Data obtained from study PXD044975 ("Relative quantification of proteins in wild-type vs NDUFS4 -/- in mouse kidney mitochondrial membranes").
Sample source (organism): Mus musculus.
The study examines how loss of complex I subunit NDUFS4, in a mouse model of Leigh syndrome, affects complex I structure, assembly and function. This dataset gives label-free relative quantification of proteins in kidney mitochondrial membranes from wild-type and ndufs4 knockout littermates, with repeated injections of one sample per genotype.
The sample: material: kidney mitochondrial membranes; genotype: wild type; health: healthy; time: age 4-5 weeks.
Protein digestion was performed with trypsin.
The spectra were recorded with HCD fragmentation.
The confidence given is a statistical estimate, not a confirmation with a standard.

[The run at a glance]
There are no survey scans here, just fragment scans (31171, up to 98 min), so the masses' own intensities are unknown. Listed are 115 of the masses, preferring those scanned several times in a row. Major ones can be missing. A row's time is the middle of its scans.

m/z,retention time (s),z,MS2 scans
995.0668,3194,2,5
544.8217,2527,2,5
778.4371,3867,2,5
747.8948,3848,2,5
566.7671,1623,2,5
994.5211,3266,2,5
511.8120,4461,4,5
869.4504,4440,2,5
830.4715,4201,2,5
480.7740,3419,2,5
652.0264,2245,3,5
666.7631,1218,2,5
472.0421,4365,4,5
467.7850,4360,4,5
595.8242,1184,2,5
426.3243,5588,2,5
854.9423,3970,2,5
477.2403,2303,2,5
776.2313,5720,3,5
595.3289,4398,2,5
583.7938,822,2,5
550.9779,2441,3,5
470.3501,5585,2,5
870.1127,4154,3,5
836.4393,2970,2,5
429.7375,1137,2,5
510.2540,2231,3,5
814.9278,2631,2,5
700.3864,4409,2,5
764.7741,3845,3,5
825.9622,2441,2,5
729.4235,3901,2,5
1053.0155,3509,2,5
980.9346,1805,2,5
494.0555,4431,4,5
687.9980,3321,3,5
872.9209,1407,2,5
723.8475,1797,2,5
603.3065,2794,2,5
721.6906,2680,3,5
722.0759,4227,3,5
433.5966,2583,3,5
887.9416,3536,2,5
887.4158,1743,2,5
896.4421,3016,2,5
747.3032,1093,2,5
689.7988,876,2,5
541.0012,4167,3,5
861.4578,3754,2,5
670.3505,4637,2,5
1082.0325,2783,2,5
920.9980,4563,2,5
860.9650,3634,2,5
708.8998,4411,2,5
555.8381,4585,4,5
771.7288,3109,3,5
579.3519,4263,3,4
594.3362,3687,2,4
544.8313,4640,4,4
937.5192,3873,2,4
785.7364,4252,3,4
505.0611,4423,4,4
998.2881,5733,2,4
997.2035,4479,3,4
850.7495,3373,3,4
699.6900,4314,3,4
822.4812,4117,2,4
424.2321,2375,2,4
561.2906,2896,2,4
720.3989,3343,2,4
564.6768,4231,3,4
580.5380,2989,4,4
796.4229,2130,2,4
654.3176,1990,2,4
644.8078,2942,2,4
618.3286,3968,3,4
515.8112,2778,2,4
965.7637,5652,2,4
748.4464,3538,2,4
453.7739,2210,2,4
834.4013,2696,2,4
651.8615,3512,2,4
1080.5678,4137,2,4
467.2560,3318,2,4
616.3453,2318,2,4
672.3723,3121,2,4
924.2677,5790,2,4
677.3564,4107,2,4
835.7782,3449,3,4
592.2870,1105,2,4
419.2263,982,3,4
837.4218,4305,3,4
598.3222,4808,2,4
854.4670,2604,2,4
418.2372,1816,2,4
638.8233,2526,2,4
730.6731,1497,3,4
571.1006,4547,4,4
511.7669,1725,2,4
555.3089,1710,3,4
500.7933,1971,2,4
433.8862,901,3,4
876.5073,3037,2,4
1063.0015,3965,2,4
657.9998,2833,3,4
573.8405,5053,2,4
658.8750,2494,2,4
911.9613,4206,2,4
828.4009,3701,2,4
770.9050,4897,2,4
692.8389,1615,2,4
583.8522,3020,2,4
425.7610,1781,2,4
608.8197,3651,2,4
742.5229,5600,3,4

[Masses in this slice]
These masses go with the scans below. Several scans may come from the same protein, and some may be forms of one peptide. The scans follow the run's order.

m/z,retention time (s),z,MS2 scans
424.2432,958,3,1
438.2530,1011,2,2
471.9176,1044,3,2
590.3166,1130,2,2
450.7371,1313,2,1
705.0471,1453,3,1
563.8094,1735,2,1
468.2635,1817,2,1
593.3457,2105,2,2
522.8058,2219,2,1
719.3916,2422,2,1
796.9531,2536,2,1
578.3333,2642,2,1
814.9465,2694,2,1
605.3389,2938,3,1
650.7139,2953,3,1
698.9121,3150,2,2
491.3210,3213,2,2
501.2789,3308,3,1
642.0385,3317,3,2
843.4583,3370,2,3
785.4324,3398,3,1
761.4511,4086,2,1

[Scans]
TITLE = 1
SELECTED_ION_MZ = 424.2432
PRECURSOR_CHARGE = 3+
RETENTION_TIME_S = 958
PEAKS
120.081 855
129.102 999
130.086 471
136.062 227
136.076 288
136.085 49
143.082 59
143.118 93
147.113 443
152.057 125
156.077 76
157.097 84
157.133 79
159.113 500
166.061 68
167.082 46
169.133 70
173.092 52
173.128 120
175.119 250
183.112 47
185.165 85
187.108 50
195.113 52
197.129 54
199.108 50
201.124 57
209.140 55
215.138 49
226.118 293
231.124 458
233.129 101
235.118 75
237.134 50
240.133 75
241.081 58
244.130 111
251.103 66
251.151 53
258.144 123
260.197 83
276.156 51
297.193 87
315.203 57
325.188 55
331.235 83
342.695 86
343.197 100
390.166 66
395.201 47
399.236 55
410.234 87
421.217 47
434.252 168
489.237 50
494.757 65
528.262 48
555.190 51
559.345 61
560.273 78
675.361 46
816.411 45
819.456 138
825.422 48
Best hit: SVKHPYEVAIK (secure, 99%)
From: Peroxisomal bifunctional enzyme (Ehhadh, Q9DBM2)
What each peak is: 129.10 (y(1)-H2O+), 130.09 (y(1)-NH3+), 136.08 (imm Y), 147.11 (y(1)+), 159.11 (a(2)+), 187.11 (b(2)+), 260.20 (y(2)+), 297.19 (b(3)-H2O+), 315.20 (b(3)+), 331.24 (y(3)+), 390.17 (int(PYE)), 410.23 (y(7)++), 421.22 (b(7)++), 434.25 (b(4)-H2O+), 489.24 (int(PYEV)), 559.35 (y(5)+), 560.27 (int(PYEVA)), 819.46 (y(7)+)

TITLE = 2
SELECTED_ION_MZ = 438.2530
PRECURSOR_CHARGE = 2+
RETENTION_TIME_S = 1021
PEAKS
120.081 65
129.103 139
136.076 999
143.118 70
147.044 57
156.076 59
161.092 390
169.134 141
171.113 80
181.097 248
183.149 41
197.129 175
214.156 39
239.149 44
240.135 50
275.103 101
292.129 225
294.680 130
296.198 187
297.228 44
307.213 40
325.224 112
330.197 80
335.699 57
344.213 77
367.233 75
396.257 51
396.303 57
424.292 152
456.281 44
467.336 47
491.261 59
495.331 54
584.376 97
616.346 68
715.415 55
Best hit: YQKPVVAA (probable, 95%)
From: Peroxisomal bifunctional enzyme (Ehhadh, Q9DBM2)
What each peak is: 136.08 (imm Y), 143.12 (int(VA-CO)), 161.09 (y(2)+), 169.13 (int(PV-CO)), 171.11 (int(VA)), 197.13 (int(PV)), 275.10 (b(2)-NH3+), 292.13 (b(2)+), 296.20 (int(PVV)), 325.22 (int(KPV)), 367.23 (int(PVVA)), 424.29 (int(KPVV)), 456.28 (y(5)+), 584.38 (y(6)+), 616.35 (b(5)+), 715.42 (b(6)+)

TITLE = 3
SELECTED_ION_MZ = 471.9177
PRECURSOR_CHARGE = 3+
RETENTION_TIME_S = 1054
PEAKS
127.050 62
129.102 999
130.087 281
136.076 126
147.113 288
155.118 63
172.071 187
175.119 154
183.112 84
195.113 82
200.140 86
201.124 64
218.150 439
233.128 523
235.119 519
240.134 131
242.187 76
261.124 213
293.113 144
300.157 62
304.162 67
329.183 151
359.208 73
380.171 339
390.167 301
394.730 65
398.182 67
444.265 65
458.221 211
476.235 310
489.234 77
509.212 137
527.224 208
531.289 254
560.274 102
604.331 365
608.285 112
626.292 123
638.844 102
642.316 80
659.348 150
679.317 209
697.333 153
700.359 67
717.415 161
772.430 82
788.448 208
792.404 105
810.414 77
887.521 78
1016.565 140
Best hit: HPYEVAIKEEAK (secure, 99%)
From: Peroxisomal bifunctional enzyme (Ehhadh, Q9DBM2)
What each peak is: 129.10 (y(1)-H2O+), 130.09 (y(1)-NH3+), 136.08 (imm Y), 147.11 (y(1)+), 200.14 (y(2)-H2O+), 201.12 (y(2)-NH3+), 218.15 (y(2)+), 233.13 (int(PY-CO)), 235.12 (b(2)+), 242.19 (int(IK)), 261.12 (int(PY)), 293.11 (int(YE)), 300.16 (int(EVA)), 329.18 (y(3)-H2O+), 359.21 (y(6)++), 380.17 (b(3)-H2O+), 390.17 (int(PYE)), 394.73 (y(7)++), 398.18 (b(3)+), 444.27 (y(8)++), 458.22 (y(4)-H2O+), 476.24 (y(4)+), 489.23 (int(PYEV)), 509.21 (b(4)-H2O+), 527.22 (b(4)+), 560.27 (int(PYEVA)), 604.33 (y(5)+), 608.29 (b(5)-H2O+), 626.29 (b(5)+), 638.84 (y(11)++), 679.32 (b(6)-H2O+), 697.33 (b(6)+), 717.42 (y(6)+), 788.45 (y(7)+), 792.40 (b(7)-H2O+), 810.41 (b(7)+), 887.52 (y(8)+), 1016.57 (y(9)+)

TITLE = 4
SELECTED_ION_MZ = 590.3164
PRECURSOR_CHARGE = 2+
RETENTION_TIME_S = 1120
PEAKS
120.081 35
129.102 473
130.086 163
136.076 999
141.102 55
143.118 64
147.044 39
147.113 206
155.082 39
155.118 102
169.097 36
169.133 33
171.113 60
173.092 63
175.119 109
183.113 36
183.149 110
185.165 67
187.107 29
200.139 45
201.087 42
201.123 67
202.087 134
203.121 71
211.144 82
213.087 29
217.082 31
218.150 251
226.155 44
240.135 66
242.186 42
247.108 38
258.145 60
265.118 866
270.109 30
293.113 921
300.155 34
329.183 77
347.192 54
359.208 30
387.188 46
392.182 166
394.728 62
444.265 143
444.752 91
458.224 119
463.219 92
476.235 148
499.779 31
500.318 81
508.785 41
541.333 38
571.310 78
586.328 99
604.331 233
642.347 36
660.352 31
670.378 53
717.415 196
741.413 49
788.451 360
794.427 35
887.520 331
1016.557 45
Against scan 3, this peptide measures about 234.11 Da lighter. Shared peaks include that scan's y(5)+, y(6)+, y(6)++, y(7)+, y(7)++, y(8)+, y(8)++ and y(9)+. Shifted by that mass: scan 3's b(4)+ to 293.11 (b(2)+ here), b(5)+ to 392.18 (b(3)+ here), b(6)+ to 463.22 (b(4)+ here).
Best hit: YEVAIKEEAK (secure, 99%)
From: Peroxisomal bifunctional enzyme (Ehhadh, Q9DBM2)
What each peak is: 129.10 (y(1)-H2O+), 130.09 (y(1)-NH3+), 136.08 (imm Y), 143.12 (int(VA-CO)), 147.11 (y(1)+), 171.11 (int(VA)), 173.09 (int(EA-CO)), 200.14 (y(2)-H2O+), 201.09 (int(EA)), 201.12 (y(2)-NH3+), 218.15 (y(2)+), 240.14 (int(KE-H2O)), 242.19 (int(IK)), 258.15 (int(KE)), 265.12 (a(2)+), 293.11 (b(2)+), 300.16 (int(EVA)), 329.18 (y(3)-H2O+), 347.19 (y(3)+), 359.21 (y(6)++), 387.19 (int(KEE)), 392.18 (b(3)+), 394.73 (y(7)++), 444.27 (y(8)++), 458.22 (y(4)-H2O+), 463.22 (b(4)+), 476.24 (y(4)+), 499.78 (y(9)-H2O++), 508.79 (y(9)++), 604.33 (y(5)+), 717.42 (y(6)+), 788.45 (y(7)+), 887.52 (y(8)+), 1016.56 (y(9)+)

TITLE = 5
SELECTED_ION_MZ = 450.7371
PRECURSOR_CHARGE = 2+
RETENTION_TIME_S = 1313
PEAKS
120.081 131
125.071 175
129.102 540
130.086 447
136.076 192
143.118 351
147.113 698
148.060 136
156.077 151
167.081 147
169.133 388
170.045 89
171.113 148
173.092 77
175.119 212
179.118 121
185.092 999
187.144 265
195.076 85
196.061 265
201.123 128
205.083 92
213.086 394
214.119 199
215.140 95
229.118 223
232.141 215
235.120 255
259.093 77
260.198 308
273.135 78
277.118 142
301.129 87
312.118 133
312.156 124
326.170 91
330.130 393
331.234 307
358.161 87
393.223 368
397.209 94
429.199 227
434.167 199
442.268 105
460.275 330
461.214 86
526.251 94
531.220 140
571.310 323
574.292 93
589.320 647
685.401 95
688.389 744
Best hit: DPVEEAIK (secure, 99%)
From: Peroxisomal bifunctional enzyme (Ehhadh, Q9DBM2)
What each peak is: 129.10 (y(1)-H2O+), 130.09 (y(1)-NH3+), 147.11 (y(1)+), 185.09 (a(2)+), 195.08 (b(2)-H2O+), 201.12 (int(VE-CO)), 213.09 (b(2)+), 229.12 (int(VE)), 259.09 (int(EE)), 260.20 (y(2)+), 312.12 (int(EEA-H2O)), 312.16 (b(3)+), 326.17 (int(PVE)), 330.13 (int(EEA)), 331.23 (y(3)+), 358.16 (int(VEE)), 393.22 (y(7)++), 429.20 (int(VEEA)), 442.27 (y(4)-H2O+), 460.28 (y(4)+), 526.25 (int(PVEEA)), 571.31 (y(5)-H2O+), 589.32 (y(5)+), 688.39 (y(6)+)

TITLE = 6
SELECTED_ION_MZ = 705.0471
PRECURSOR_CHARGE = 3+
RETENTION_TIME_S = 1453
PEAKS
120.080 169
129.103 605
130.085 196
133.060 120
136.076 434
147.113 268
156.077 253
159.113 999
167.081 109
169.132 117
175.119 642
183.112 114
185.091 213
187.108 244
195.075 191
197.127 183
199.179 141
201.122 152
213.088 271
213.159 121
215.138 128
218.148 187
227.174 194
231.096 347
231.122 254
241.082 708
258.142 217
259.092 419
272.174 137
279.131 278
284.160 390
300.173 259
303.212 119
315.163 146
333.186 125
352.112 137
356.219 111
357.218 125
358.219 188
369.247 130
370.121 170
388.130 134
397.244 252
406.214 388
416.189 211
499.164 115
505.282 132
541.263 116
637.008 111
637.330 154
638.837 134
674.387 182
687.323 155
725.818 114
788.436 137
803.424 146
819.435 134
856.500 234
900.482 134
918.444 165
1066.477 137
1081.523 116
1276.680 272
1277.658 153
Compared with scan 3, this peptide measures about 699.39 Da heavier. The peaks in common include scan 3's y(1)+, y(2)+, y(7)+ and y(11)++.
Best hit: SVQASVKHPYEVAIKEEAK (probable, 90%)
From: Peroxisomal bifunctional enzyme (Ehhadh, Q9DBM2)
What each peak is: 129.10 (y(1)-H2O+), 130.09 (y(1)-NH3+), 136.08 (imm Y), 147.11 (y(1)+), 159.11 (a(2)+), 187.11 (b(2)+), 201.12 (y(2)-NH3+), 218.15 (y(2)+), 258.14 (int(ASV)), 315.16 (b(3)+), 638.84 (y(11)++), 788.44 (y(7)+), 819.44 (b(8)-H2O+), 1276.68 (y(11)+)

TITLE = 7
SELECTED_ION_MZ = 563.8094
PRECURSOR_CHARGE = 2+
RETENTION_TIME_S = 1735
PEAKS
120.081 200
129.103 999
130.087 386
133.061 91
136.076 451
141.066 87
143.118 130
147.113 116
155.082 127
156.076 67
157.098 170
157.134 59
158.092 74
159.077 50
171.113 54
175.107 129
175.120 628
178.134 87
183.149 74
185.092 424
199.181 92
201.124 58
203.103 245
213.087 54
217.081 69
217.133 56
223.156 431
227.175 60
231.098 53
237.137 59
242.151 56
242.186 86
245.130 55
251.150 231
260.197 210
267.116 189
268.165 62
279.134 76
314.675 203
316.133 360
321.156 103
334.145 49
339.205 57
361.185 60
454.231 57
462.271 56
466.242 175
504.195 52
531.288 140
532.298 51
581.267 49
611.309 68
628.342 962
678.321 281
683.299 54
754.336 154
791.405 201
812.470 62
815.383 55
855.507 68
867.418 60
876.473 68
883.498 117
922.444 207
Best hit: HISTDEALKL (uncertain, 55%)
From: Peroxisomal bifunctional enzyme (Ehhadh, Q9DBM2), if the peptide is right
What each peak is: 223.16 (a(2)+), 242.19 (y(2)-H2O+), 251.15 (b(2)+), 260.20 (y(2)+), 683.30 (b(6)+), 754.34 (b(7)+), 867.42 (b(8)+), 876.47 (y(8)+)

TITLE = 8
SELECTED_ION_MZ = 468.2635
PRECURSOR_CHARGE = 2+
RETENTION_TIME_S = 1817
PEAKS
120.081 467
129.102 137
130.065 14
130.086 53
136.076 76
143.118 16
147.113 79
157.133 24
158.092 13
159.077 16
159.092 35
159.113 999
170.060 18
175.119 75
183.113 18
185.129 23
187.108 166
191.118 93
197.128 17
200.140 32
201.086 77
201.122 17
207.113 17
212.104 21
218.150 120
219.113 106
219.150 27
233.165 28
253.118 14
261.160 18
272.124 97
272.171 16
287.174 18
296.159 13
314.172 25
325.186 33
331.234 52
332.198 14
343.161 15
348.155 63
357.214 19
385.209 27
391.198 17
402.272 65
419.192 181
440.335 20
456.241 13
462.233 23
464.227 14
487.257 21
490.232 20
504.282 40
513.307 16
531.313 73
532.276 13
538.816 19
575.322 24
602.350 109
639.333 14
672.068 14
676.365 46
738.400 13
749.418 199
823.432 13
Best hit: SVFAEAIAK (secure, 99%)
From: Peroxisomal bifunctional enzyme (Ehhadh, Q9DBM2)
What each peak is: 120.08 (imm F), 129.10 (y(1)-H2O+), 130.09 (y(1)-NH3+), 147.11 (y(1)+), 157.13 (int(AI-CO)), 159.11 (a(2)+), 185.13 (int(AI)), 187.11 (b(2)+), 191.12 (int(FA-CO)), 200.14 (y(2)-H2O+), 201.09 (int(AE)), 201.12 (y(2)-NH3+), 218.15 (y(2)+), 219.11 (int(FA)), 272.12 (int(AEA)), 296.16 (int(EAI-H2O)), 314.17 (int(EAI)), 331.23 (y(3)+), 348.16 (int(FAE)), 385.21 (int(AEAI)), 402.27 (y(4)+), 419.19 (int(FAEA)), 513.31 (y(5)-H2O+), 531.31 (y(5)+), 602.35 (y(6)+), 749.42 (y(7)+)

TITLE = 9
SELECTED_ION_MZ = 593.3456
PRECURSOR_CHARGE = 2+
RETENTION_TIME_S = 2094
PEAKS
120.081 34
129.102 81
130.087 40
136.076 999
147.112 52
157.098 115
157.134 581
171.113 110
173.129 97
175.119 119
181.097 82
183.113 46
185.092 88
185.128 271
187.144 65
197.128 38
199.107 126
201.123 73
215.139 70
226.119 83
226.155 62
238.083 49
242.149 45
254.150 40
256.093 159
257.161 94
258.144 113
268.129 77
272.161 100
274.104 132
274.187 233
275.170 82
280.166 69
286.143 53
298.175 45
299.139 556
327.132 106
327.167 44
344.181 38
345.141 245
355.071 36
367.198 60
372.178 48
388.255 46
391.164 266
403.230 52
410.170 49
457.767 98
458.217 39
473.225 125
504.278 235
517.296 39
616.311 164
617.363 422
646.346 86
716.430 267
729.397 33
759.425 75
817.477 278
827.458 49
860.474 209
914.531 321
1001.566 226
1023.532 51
Best hit: AISPTVITEVR (secure, 99%)
From: Peroxisomal bifunctional enzyme (Ehhadh, Q9DBM2)
What each peak is: 157.13 (a(2)+), 175.12 (y(1)+), 185.13 (b(2)+), 254.15 (b(3)-H2O+), 257.16 (y(2)-NH3+), 272.16 (b(3)+), 274.19 (y(2)+), 280.17 (int(ISP-H2O)), 298.18 (int(ISP)), 344.18 (int(ITE)), 403.23 (y(3)+), 457.77 (y(8)++), 504.28 (y(4)+), 617.36 (y(5)+), 716.43 (y(6)+), 817.48 (y(7)+), 914.53 (y(8)+), 1001.57 (y(9)+)

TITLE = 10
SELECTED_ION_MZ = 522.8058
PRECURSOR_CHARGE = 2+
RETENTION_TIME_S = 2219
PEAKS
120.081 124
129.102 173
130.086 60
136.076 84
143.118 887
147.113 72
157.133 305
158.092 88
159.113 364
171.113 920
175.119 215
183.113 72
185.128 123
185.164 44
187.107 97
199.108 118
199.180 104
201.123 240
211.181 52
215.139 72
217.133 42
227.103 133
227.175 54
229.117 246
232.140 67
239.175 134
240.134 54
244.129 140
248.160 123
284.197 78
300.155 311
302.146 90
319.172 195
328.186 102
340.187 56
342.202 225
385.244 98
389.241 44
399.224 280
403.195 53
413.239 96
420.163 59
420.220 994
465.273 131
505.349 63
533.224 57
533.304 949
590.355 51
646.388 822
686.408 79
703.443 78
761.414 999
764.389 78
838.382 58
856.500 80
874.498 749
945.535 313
Best hit: VALDLITSGR (secure, 99%)
From: Peroxisomal bifunctional enzyme (Ehhadh, Q9DBM2)
What each peak is: 143.12 (a(2)+), 157.13 (int(AL-CO)), 158.09 (y(1)-NH3+), 171.11 (b(2)+), 175.12 (y(1)+), 185.13 (int(AL)), 199.18 (int(LI-CO)), 201.12 (int(LD-CO)), 215.14 (int(IT)), 227.18 (int(LI)), 229.12 (int(LD)), 232.14 (y(2)+), 284.20 (b(3)+), 300.16 (int(ALD)), 302.15 (y(3)-NH3+), 319.17 (y(3)+), 342.20 (int(LDL)), 399.22 (b(4)+), 403.20 (y(4)-NH3+), 413.24 (int(ALDL)), 420.22 (y(4)+), 533.30 (y(5)+), 646.39 (y(6)+), 761.41 (y(7)+), 874.50 (y(8)+), 945.54 (y(9)+)

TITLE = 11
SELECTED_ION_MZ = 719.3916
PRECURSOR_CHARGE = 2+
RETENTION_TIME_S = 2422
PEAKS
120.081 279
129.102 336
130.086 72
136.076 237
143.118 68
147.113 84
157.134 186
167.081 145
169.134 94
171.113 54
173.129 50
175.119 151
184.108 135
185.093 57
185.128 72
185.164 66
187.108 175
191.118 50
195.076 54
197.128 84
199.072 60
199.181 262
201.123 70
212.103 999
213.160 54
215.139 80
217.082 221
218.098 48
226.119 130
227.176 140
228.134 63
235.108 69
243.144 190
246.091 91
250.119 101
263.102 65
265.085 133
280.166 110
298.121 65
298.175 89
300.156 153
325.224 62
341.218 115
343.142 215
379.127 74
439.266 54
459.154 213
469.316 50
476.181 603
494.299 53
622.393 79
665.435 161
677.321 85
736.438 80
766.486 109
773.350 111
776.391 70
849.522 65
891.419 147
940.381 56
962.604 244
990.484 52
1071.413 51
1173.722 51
Best hit: ILNKPVPSLPNMD (secure, 99%)
From: Peroxisomal bifunctional enzyme (Ehhadh, Q9DBM2)
What each peak is: 199.18 (a(2)+), 227.18 (b(2)+), 265.09 (y(2)+), 280.17 (int(PSL-H2O)), 298.18 (int(PSL)), 325.22 (int(KPV)), 341.22 (b(3)+), 343.14 (int(PNM)), 379.13 (y(3)+), 439.27 (int(NKPV)), 459.15 (y(4)-NH3+), 469.32 (b(4)+), 476.18 (y(4)+), 494.30 (int(PVPSL)), 665.44 (b(6)+), 773.35 (y(7)+), 849.52 (b(8)+), 962.60 (b(9)+)

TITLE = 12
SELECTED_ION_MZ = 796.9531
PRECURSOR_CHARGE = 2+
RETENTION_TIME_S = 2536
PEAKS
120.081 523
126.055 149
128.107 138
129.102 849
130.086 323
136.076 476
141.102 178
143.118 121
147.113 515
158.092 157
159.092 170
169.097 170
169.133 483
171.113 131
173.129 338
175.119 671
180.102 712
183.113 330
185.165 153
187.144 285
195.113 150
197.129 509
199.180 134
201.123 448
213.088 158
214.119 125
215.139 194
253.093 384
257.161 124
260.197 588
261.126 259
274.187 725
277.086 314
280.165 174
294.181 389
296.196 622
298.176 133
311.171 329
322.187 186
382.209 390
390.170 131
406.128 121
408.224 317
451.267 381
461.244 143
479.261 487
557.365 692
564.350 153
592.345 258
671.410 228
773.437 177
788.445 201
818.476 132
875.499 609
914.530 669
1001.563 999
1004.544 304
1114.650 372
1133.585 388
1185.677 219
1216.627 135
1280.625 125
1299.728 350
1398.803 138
Relative to scan 9, this peptide measures about 407.21 Da heavier. Shared peaks include that scan's y(1)+, y(2)+, y(8)+ and y(9)+. Shifted by that mass: that scan's b(2)+ to 592.35 (b(6)+ here).
Best hit: PPVNAISPTVITEVR (secure, 99%)
From: Peroxisomal bifunctional enzyme (Ehhadh, Q9DBM2)
What each peak is: 158.09 (y(1)-NH3+), 175.12 (y(1)+), 195.11 (b(2)+), 257.16 (y(2)-NH3+), 274.19 (y(2)+), 280.17 (int(ISP-H2O)), 294.18 (b(3)+), 298.18 (int(ISP)), 311.17 (int(PVN)), 382.21 (int(PVNA)), 408.22 (b(4)+), 451.27 (a(5)+), 479.26 (b(5)+), 564.35 (a(6)+), 592.35 (b(6)+), 788.45 (prec-NH3++), 914.53 (y(8)+), 1001.56 (y(9)+), 1114.65 (y(10)+), 1185.68 (y(11)+), 1299.73 (y(12)+), 1398.80 (y(13)+)

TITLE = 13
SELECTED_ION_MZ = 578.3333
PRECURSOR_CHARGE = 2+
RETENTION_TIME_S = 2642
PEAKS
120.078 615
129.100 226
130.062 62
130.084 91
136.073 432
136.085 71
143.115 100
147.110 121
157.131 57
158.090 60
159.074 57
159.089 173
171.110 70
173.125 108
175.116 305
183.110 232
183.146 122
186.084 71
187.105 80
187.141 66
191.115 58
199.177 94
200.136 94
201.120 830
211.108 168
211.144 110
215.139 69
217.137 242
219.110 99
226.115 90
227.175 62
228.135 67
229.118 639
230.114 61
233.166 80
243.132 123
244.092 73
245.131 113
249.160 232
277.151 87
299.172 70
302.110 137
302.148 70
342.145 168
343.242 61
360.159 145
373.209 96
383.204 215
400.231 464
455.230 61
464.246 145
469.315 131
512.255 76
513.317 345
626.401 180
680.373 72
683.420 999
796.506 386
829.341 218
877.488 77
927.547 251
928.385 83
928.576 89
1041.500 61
Best hit: EVMLGILPGAR (secure, 99%)
From: Peroxisomal bifunctional enzyme (Ehhadh, Q9DBM2)
What each peak is: 211.11 (b(2)-H2O+), 211.14 (int(LP)), 217.14 (int(ML-CO)), 227.18 (int(IL)), 229.12 (b(2)+), 245.13 (int(ML)), 342.15 (b(3)-H2O+), 360.16 (b(3)+), 383.20 (y(4)-NH3+), 400.23 (y(4)+), 455.23 (b(4)-H2O+), 512.26 (b(5)-H2O+), 513.32 (y(5)+), 626.40 (y(6)+), 683.42 (y(7)+), 796.51 (y(8)+), 927.55 (y(9)+)

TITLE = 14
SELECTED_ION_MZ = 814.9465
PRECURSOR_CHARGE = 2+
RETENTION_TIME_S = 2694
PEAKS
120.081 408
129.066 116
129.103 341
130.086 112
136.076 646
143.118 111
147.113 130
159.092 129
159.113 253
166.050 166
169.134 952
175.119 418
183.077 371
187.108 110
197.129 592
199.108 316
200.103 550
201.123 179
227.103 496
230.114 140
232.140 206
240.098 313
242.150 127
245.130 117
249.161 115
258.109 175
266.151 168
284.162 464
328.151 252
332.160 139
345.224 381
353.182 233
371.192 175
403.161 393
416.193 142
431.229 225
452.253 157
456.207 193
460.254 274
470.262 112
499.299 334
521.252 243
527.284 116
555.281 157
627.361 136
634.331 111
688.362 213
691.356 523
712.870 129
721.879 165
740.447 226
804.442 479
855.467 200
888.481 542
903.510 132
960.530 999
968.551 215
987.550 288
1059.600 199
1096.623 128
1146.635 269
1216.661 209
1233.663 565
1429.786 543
Best hit: AQPVSSVGVLGLGTMGR (secure, 99%)
From: Peroxisomal bifunctional enzyme (Ehhadh, Q9DBM2)
What each peak is: 175.12 (y(1)+), 183.08 (b(2)-NH3+), 200.10 (b(2)+), 232.14 (y(2)+), 266.15 (int(PVS-H2O)), 284.16 (int(PVS)), 371.19 (int(PVSS)), 470.26 (int(PVSSV)), 521.25 (y(5)+), 527.28 (int(PVSSVG)), 634.33 (y(6)+), 691.36 (y(7)+), 804.44 (y(8)+), 903.51 (y(9)+), 960.53 (y(10)+), 1059.60 (y(11)+), 1146.64 (y(12)+), 1233.66 (y(13)+), 1429.79 (y(15)+)

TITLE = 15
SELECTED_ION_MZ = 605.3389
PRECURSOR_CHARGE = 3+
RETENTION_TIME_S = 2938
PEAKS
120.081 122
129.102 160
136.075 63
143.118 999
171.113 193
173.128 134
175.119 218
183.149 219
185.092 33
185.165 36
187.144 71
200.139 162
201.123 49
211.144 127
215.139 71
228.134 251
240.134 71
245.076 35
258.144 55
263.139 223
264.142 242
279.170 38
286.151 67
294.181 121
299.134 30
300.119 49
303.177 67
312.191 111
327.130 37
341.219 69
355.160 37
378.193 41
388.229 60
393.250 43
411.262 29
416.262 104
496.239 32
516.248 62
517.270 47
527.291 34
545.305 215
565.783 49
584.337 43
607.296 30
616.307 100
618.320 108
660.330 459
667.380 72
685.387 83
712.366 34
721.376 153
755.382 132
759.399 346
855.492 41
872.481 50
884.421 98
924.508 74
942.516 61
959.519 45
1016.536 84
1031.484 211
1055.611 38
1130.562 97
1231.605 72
Best hit: KSPTGLTLGSLVDEIQR (secure, 99%)
From: Peroxisomal bifunctional enzyme (Ehhadh, Q9DBM2)
What each peak is: 175.12 (y(1)+), 240.13 (int(LGS-H2O)), 258.14 (int(LGS)), 286.15 (y(2)-NH3+), 303.18 (y(2)+), 416.26 (y(3)+), 527.29 (y(4)-H2O+), 545.31 (y(4)+), 584.34 (b(6)+), 660.33 (y(5)+), 667.38 (b(7)-H2O+), 685.39 (b(7)+), 759.40 (y(6)+), 855.49 (b(9)+), 872.48 (y(7)+), 924.51 (b(10)-H2O+), 942.52 (b(10)+), 959.52 (y(8)+), 1016.54 (y(9)+), 1055.61 (b(11)+)

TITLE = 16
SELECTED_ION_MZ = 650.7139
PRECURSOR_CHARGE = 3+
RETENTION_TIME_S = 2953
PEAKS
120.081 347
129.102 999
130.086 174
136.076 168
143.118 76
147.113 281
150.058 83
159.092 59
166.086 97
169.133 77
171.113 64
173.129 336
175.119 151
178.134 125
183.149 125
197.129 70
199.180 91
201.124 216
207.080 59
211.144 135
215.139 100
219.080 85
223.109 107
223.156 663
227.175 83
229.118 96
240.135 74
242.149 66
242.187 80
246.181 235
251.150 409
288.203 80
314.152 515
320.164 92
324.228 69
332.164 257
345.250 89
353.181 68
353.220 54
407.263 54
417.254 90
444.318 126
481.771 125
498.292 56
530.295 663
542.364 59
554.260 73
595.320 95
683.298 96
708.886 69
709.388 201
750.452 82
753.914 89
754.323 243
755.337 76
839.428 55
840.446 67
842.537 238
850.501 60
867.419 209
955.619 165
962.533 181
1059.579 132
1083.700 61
Best hit: HISTDEALKLGILDVVVK (secure, 99%)
From: Peroxisomal bifunctional enzyme (Ehhadh, Q9DBM2)
What each peak is: 129.10 (y(1)-H2O+), 130.09 (y(1)-NH3+), 147.11 (y(1)+), 173.13 (y(3)++), 223.16 (a(2)+), 246.18 (y(2)+), 251.15 (b(2)+), 345.25 (y(3)+), 444.32 (y(4)+), 542.36 (y(10)++), 554.26 (b(5)+), 683.30 (b(6)+), 753.91 (b(14)++), 839.43 (a(8)+), 842.54 (y(8)+), 850.50 (y(16)++), 867.42 (b(8)+), 955.62 (y(9)+), 1083.70 (y(10)+)

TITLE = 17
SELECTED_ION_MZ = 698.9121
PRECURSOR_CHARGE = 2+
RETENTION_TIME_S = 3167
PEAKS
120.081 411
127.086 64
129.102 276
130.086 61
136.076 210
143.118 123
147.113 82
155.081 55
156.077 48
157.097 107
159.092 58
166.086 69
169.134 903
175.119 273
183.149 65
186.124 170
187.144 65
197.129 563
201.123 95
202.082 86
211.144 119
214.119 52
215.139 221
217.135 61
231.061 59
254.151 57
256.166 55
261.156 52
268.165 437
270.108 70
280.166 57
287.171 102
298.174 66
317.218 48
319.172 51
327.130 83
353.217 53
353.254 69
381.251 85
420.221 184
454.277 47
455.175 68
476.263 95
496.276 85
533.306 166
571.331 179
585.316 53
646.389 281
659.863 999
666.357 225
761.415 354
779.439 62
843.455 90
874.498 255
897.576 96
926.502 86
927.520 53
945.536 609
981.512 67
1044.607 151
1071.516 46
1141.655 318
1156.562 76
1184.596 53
Compared with scan 10, the neutral mass is about 352.21 Da heavier. The peaks in common include scan 10's y(1)+, y(3)+, y(4)+, y(5)+, y(6)+, y(7)+, y(8)+ and y(9)+.
Best hit: VGVPVALDLITSGR (secure, 99%)
From: Peroxisomal bifunctional enzyme (Ehhadh, Q9DBM2)
What each peak is: 129.10 (a(2)+), 157.10 (b(2)+), 175.12 (y(1)+), 254.15 (int(GVP)), 256.17 (b(3)+), 268.17 (int(PVA)), 319.17 (y(3)+), 353.22 (b(4)+), 381.25 (int(PVAL)), 420.22 (y(4)+), 496.28 (int(PVALD)), 533.31 (y(5)+), 571.33 (y(11)++), 646.39 (y(6)+), 761.42 (y(7)+), 874.50 (y(8)+), 927.52 (y(9)-H2O+), 945.54 (y(9)+), 1044.61 (y(10)+), 1141.66 (y(11)+)

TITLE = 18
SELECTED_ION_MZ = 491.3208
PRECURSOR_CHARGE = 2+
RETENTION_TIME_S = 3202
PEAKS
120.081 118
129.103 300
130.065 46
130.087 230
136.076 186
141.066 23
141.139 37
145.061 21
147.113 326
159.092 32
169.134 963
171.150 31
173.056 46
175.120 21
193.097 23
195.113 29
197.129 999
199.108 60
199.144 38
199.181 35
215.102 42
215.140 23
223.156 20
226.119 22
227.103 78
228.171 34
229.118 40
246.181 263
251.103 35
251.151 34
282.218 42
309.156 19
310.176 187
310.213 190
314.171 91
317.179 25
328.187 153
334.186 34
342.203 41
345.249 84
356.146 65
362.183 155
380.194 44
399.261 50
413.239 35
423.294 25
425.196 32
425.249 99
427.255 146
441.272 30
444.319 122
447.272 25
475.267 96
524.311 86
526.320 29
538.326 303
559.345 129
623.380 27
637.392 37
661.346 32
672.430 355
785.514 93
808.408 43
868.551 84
Against scan 16, this peptide measures about 968.49 Da lighter. The peaks in common include scan 16's y(1)+, y(2)+, y(3)+ and y(4)+.
Best hit: [+26.0157]-LGILDVVVK (favoured, 75%)
From: Peroxisomal bifunctional enzyme (Ehhadh, Q9DBM2), if the peptide is right
What each peak is: 129.10 (y(1)-H2O+), 130.09 (y(1)-NH3+), 147.11 (y(1)+), 169.13 (a(2)+), 171.15 (int(VV-CO)), 197.13 (b(2)+), 199.14 (int(VV)), 215.10 (int(DV)), 228.17 (y(2)-H2O+), 229.12 (int(LD)), 246.18 (y(2)+), 282.22 (a(3)+), 310.21 (b(3)+), 314.17 (int(DVV)), 328.19 (int(LDV)), 342.20 (int(ILD)), 345.25 (y(3)+), 413.24 (int(DVVV)), 423.29 (b(4)+), 427.26 (int(LDVV)), 441.27 (int(ILDV)), 444.32 (y(4)+), 538.33 (b(5)+), 559.35 (y(5)+), 637.39 (b(6)+), 672.43 (y(6)+), 785.51 (y(7)+)

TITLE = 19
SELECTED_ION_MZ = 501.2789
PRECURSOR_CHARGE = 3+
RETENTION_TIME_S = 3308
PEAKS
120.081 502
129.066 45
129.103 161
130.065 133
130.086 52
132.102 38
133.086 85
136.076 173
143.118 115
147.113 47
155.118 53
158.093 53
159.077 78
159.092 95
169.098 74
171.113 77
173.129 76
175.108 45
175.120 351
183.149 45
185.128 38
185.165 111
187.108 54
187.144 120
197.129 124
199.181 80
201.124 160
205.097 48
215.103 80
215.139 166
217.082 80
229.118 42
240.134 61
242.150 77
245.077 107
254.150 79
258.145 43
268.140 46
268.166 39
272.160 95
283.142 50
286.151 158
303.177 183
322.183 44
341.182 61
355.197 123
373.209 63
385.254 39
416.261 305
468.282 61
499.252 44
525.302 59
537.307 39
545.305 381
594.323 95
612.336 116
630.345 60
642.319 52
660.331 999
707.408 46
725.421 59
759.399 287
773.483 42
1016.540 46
Compared with scan 15, the neutral mass is about 312.18 Da lighter. Shared peaks include scan 15's y(1)+, y(2)+, y(3)+, y(4)+, y(5)+, y(6)+ and y(9)+. Shifted by that mass: that scan's b(6)+ to 272.16 (b(3)+ here), b(7)+ to 373.21 (b(4)+ here), b(10)+ to 630.35 (b(7)+ here).
Best hit: TGLTLGSLVDEIQR (secure, 99%)
From: Peroxisomal bifunctional enzyme (Ehhadh, Q9DBM2)
What each peak is: 143.12 (int(GL-CO)), 158.09 (y(1)-NH3+), 159.08 (b(2)+), 171.11 (int(GL)), 173.13 (int(SL-CO)), 175.12 (y(1)+), 187.11 (int(VD-CO)), 187.14 (int(LT-CO)), 197.13 (int(LT-H2O)), 201.12 (int(SL)), 215.10 (int(VD)), 215.14 (int(LT)), 217.08 (int(DE-CO)), 240.13 (int(LGS-H2O)), 242.15 (int(IQ)), 245.08 (int(DE)), 254.15 (b(3)-H2O+), 258.15 (int(LGS)), 272.16 (b(3)+), 286.15 (y(2)-NH3+), 303.18 (y(2)+), 355.20 (b(4)-H2O+), 373.21 (b(4)+), 416.26 (y(3)+), 468.28 (b(5)-H2O+), 525.30 (b(6)-H2O+), 545.31 (y(4)+), 612.34 (b(7)-H2O+), 630.35 (b(7)+), 642.32 (y(5)-H2O+), 660.33 (y(5)+), 725.42 (b(8)-H2O+), 759.40 (y(6)+), 1016.54 (y(9)+)

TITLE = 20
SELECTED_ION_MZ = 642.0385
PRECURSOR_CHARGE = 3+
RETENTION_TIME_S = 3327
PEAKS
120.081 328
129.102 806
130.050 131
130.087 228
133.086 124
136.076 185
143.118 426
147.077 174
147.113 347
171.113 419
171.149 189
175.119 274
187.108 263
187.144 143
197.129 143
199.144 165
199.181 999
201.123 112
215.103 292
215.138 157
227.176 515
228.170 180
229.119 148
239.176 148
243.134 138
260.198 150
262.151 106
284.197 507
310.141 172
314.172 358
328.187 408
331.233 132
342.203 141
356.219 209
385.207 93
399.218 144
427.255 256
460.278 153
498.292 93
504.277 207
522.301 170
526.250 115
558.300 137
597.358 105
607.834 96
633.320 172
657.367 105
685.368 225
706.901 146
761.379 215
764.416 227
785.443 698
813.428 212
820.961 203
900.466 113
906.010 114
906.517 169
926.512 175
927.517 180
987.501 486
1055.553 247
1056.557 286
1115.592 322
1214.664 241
Against scan 5, the neutral mass is about 1023.63 Da heavier. Recurring here: scan 5's y(1)+, y(2)+, y(3)+ and y(4)+.
Best hit: LGILDVVVKSDPVEEAIK (secure, 99%)
From: Peroxisomal bifunctional enzyme (Ehhadh, Q9DBM2)
What each peak is: 129.10 (y(1)-H2O+), 130.09 (y(1)-NH3+), 143.12 (a(2)+), 147.11 (y(1)+), 171.11 (b(2)+), 260.20 (y(2)+), 284.20 (b(3)+), 314.17 (int(DVV)), 328.19 (int(LDV)), 331.23 (y(3)+), 342.20 (int(ILD)), 427.26 (int(LDVV)), 460.28 (y(4)+), 526.25 (int(PVEEA)), 558.30 (y(10)++), 607.83 (y(11)++), 657.37 (y(12)++), 706.90 (y(13)++), 764.42 (y(14)++), 785.44 (y(7)+), 820.96 (y(15)++), 900.47 (y(8)+), 906.01 (y(17)++), 906.52 (y(17)++ isotope), 987.50 (y(9)+), 1115.59 (y(10)+), 1214.66 (y(11)+)

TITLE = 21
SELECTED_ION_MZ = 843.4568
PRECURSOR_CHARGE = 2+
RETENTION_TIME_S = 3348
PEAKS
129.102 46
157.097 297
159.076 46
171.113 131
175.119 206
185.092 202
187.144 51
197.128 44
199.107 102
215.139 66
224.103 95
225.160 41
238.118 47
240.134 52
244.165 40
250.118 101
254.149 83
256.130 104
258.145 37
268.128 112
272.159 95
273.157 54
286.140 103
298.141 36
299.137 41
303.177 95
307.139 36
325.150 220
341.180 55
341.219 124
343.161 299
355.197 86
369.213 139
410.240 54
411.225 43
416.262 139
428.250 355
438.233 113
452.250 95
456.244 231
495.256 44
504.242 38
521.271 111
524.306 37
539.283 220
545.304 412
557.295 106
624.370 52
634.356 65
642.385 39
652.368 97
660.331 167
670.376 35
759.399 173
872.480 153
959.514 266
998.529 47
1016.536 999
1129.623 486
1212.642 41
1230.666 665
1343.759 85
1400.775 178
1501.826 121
Compared with scan 15, the neutral mass is about 128.10 Da lighter. Recurring here: scan 15's y(2)+, y(3)+, y(4)+, y(5)+, y(6)+, y(7)+, y(8)+ and y(9)+. Moved by the same mass: scan 15's b(6)+ to 456.24 (b(5)+ here), b(7)+ to 557.30 (b(6)+ here).
Best hit: SPTGLTLGSLVDEIQR (secure, 99%)
From: Peroxisomal bifunctional enzyme (Ehhadh, Q9DBM2)
What each peak is: 157.10 (a(2)+), 159.08 (int(TG)), 171.11 (int(GL)), 175.12 (y(1)+), 185.09 (b(2)+), 187.14 (int(LT-CO)), 197.13 (int(LT-H2O)), 199.11 (int(PT)), 215.14 (int(LT)), 238.12 (int(PTG-H2O)), 254.15 (int(TGL-H2O)), 256.13 (int(PTG)), 258.15 (a(3)+), 268.13 (b(3)-H2O+), 272.16 (int(TGL)), 286.14 (b(3)+), 303.18 (y(2)+), 325.15 (b(4)-H2O+), 343.16 (b(4)+), 369.21 (int(PTGL)), 416.26 (y(3)+), 428.25 (a(5)+), 438.23 (b(5)-H2O+), 456.24 (b(5)+), 539.28 (b(6)-H2O+), 545.30 (y(4)+), 557.30 (b(6)+), 642.39 (a(7)+), 652.37 (b(7)-H2O+), 660.33 (y(5)+), 670.38 (b(7)+), 759.40 (y(6)+), 872.48 (y(7)+), 959.51 (y(8)+), 998.53 (y(9)-H2O+), 1016.54 (y(9)+), 1129.62 (y(10)+), 1230.67 (y(11)+), 1343.76 (y(12)+), 1400.78 (y(13)+), 1501.83 (y(14)+)

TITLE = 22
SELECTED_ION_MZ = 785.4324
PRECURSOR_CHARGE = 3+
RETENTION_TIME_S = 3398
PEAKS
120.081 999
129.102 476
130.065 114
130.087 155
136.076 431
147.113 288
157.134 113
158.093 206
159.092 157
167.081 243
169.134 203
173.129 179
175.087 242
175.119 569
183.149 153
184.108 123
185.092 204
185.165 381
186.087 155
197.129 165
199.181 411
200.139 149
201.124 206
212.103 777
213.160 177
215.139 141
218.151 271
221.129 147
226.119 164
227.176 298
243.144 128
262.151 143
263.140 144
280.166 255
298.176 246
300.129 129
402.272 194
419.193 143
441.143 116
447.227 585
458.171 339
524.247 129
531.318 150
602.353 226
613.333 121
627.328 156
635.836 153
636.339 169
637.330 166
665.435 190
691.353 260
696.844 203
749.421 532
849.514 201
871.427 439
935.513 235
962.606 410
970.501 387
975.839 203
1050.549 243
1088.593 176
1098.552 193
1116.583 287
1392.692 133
Against scan 11, the neutral mass is about 916.51 Da heavier. Shared peaks include that scan's b(2)+, b(6)+, b(8)+ and b(9)+. Moved by the same mass: that scan's y(4)+ to 1392.69 (y(13)+ here).
Best hit: ILNKPVPSLPNMDSVFAEAIAK (secure, 99%)
From: Peroxisomal bifunctional enzyme (Ehhadh, Q9DBM2)
What each peak is: 120.08 (imm F), 129.10 (y(1)-H2O+), 130.09 (y(1)-NH3+), 147.11 (y(1)+), 199.18 (a(2)+), 200.14 (y(2)-H2O+), 201.12 (y(2)-NH3+), 218.15 (y(2)+), 227.18 (b(2)+), 280.17 (int(PSL-H2O)), 298.18 (int(PSL)), 402.27 (y(4)+), 419.19 (int(FAEA)), 447.23 (int(VFAE)), 458.17 (int(PNMD)), 531.32 (y(5)+), 602.35 (y(6)+), 665.44 (b(6)+), 696.84 (y(13)++), 749.42 (y(7)+), 849.51 (b(8)+), 935.51 (y(9)+), 962.61 (b(9)+), 1050.55 (y(10)+), 1392.69 (y(13)+)

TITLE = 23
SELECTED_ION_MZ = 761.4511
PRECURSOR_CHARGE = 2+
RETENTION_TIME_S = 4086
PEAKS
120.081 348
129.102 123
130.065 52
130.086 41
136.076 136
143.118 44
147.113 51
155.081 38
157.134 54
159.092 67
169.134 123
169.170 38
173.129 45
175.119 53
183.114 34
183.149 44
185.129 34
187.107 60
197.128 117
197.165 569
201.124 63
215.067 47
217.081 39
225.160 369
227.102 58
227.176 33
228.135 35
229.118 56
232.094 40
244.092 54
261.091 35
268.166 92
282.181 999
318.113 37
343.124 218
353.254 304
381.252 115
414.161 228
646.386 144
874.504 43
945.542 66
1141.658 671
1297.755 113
Against scan 17, the neutral mass is about 125.08 Da heavier. The peaks in common include that scan's y(1)+, y(6)+, y(8)+, y(9)+ and y(11)+. Moved by the same mass: scan 17's b(2)+ to 282.18 (b(3)+ here), b(3)+ to 381.25 (b(4)+ here).
Best hit: [+26.0157]-VVGVPVALDLITSGR (probable, 85%)
From: Peroxisomal bifunctional enzyme (Ehhadh, Q9DBM2)
What each peak is: 157.13 (int(AL-CO)), 169.13 (int(VP-CO)), 175.12 (y(1)+), 185.13 (int(AL)), 197.13 (int(VP)), 197.17 (a(2)+), 201.12 (int(LD-CO)), 225.16 (b(2)+), 227.18 (int(LI)), 229.12 (int(LD)), 268.17 (int(PVA)), 282.18 (b(3)+), 353.25 (a(4)+), 381.25 (b(4)+), 646.39 (y(6)+), 874.50 (y(8)+), 945.54 (y(9)+), 1141.66 (y(11)+), 1297.76 (y(13)+)

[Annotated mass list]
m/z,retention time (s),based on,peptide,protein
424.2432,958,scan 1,SVKHPYEVAIK,Ehhadh
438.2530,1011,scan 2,YQKPVVAA,Ehhadh
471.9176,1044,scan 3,HPYEVAIKEEAK,Ehhadh
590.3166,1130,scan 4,YEVAIKEEAK,Ehhadh
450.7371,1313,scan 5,DPVEEAIK,Ehhadh
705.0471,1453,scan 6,SVQASVKHPYEVAIKEEAK,Ehhadh
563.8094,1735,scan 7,HISTDEALKL (uncertain),"Ehhadh, if the peptide is right"
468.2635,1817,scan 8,SVFAEAIAK,Ehhadh
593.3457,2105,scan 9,AISPTVITEVR,Ehhadh
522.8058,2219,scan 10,VALDLITSGR,Ehhadh
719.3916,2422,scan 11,ILNKPVPSLPNMD,Ehhadh
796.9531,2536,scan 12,PPVNAISPTVITEVR,Ehhadh
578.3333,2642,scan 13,EVMLGILPGAR,Ehhadh
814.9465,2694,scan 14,AQPVSSVGVLGLGTMGR,Ehhadh
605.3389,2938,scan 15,KSPTGLTLGSLVDEIQR,Ehhadh
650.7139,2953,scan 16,HISTDEALKLGILDVVVK,Ehhadh
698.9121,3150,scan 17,VGVPVALDLITSGR,Ehhadh
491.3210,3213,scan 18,[+26.0157]-LGILDVVVK (uncertain),"Ehhadh, if the peptide is right"
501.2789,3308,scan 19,TGLTLGSLVDEIQR,Ehhadh
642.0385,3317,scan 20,LGILDVVVKSDPVEEAIK,Ehhadh
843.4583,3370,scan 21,SPTGLTLGSLVDEIQR,Ehhadh
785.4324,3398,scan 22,ILNKPVPSLPNMDSVFAEAIAK,Ehhadh
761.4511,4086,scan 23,[+26.0157]-VVGVPVALDLITSGR,Ehhadh

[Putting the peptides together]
- Scans 1, 2, 3, 4, 5, 6, 8, 9, 10, 11, 12, 13, 14, 15, 16, 17, 19, 20, 21, 22 and 23: 21 peptides of Peroxisomal bifunctional enzyme (Ehhadh, Q9DBM2). These scans cover residues 19-33, 67-91, 122-132, 140-181, 196-217, 234-252 and 292-308 of its 718 residues. Scans 7 and 18 may belong here too.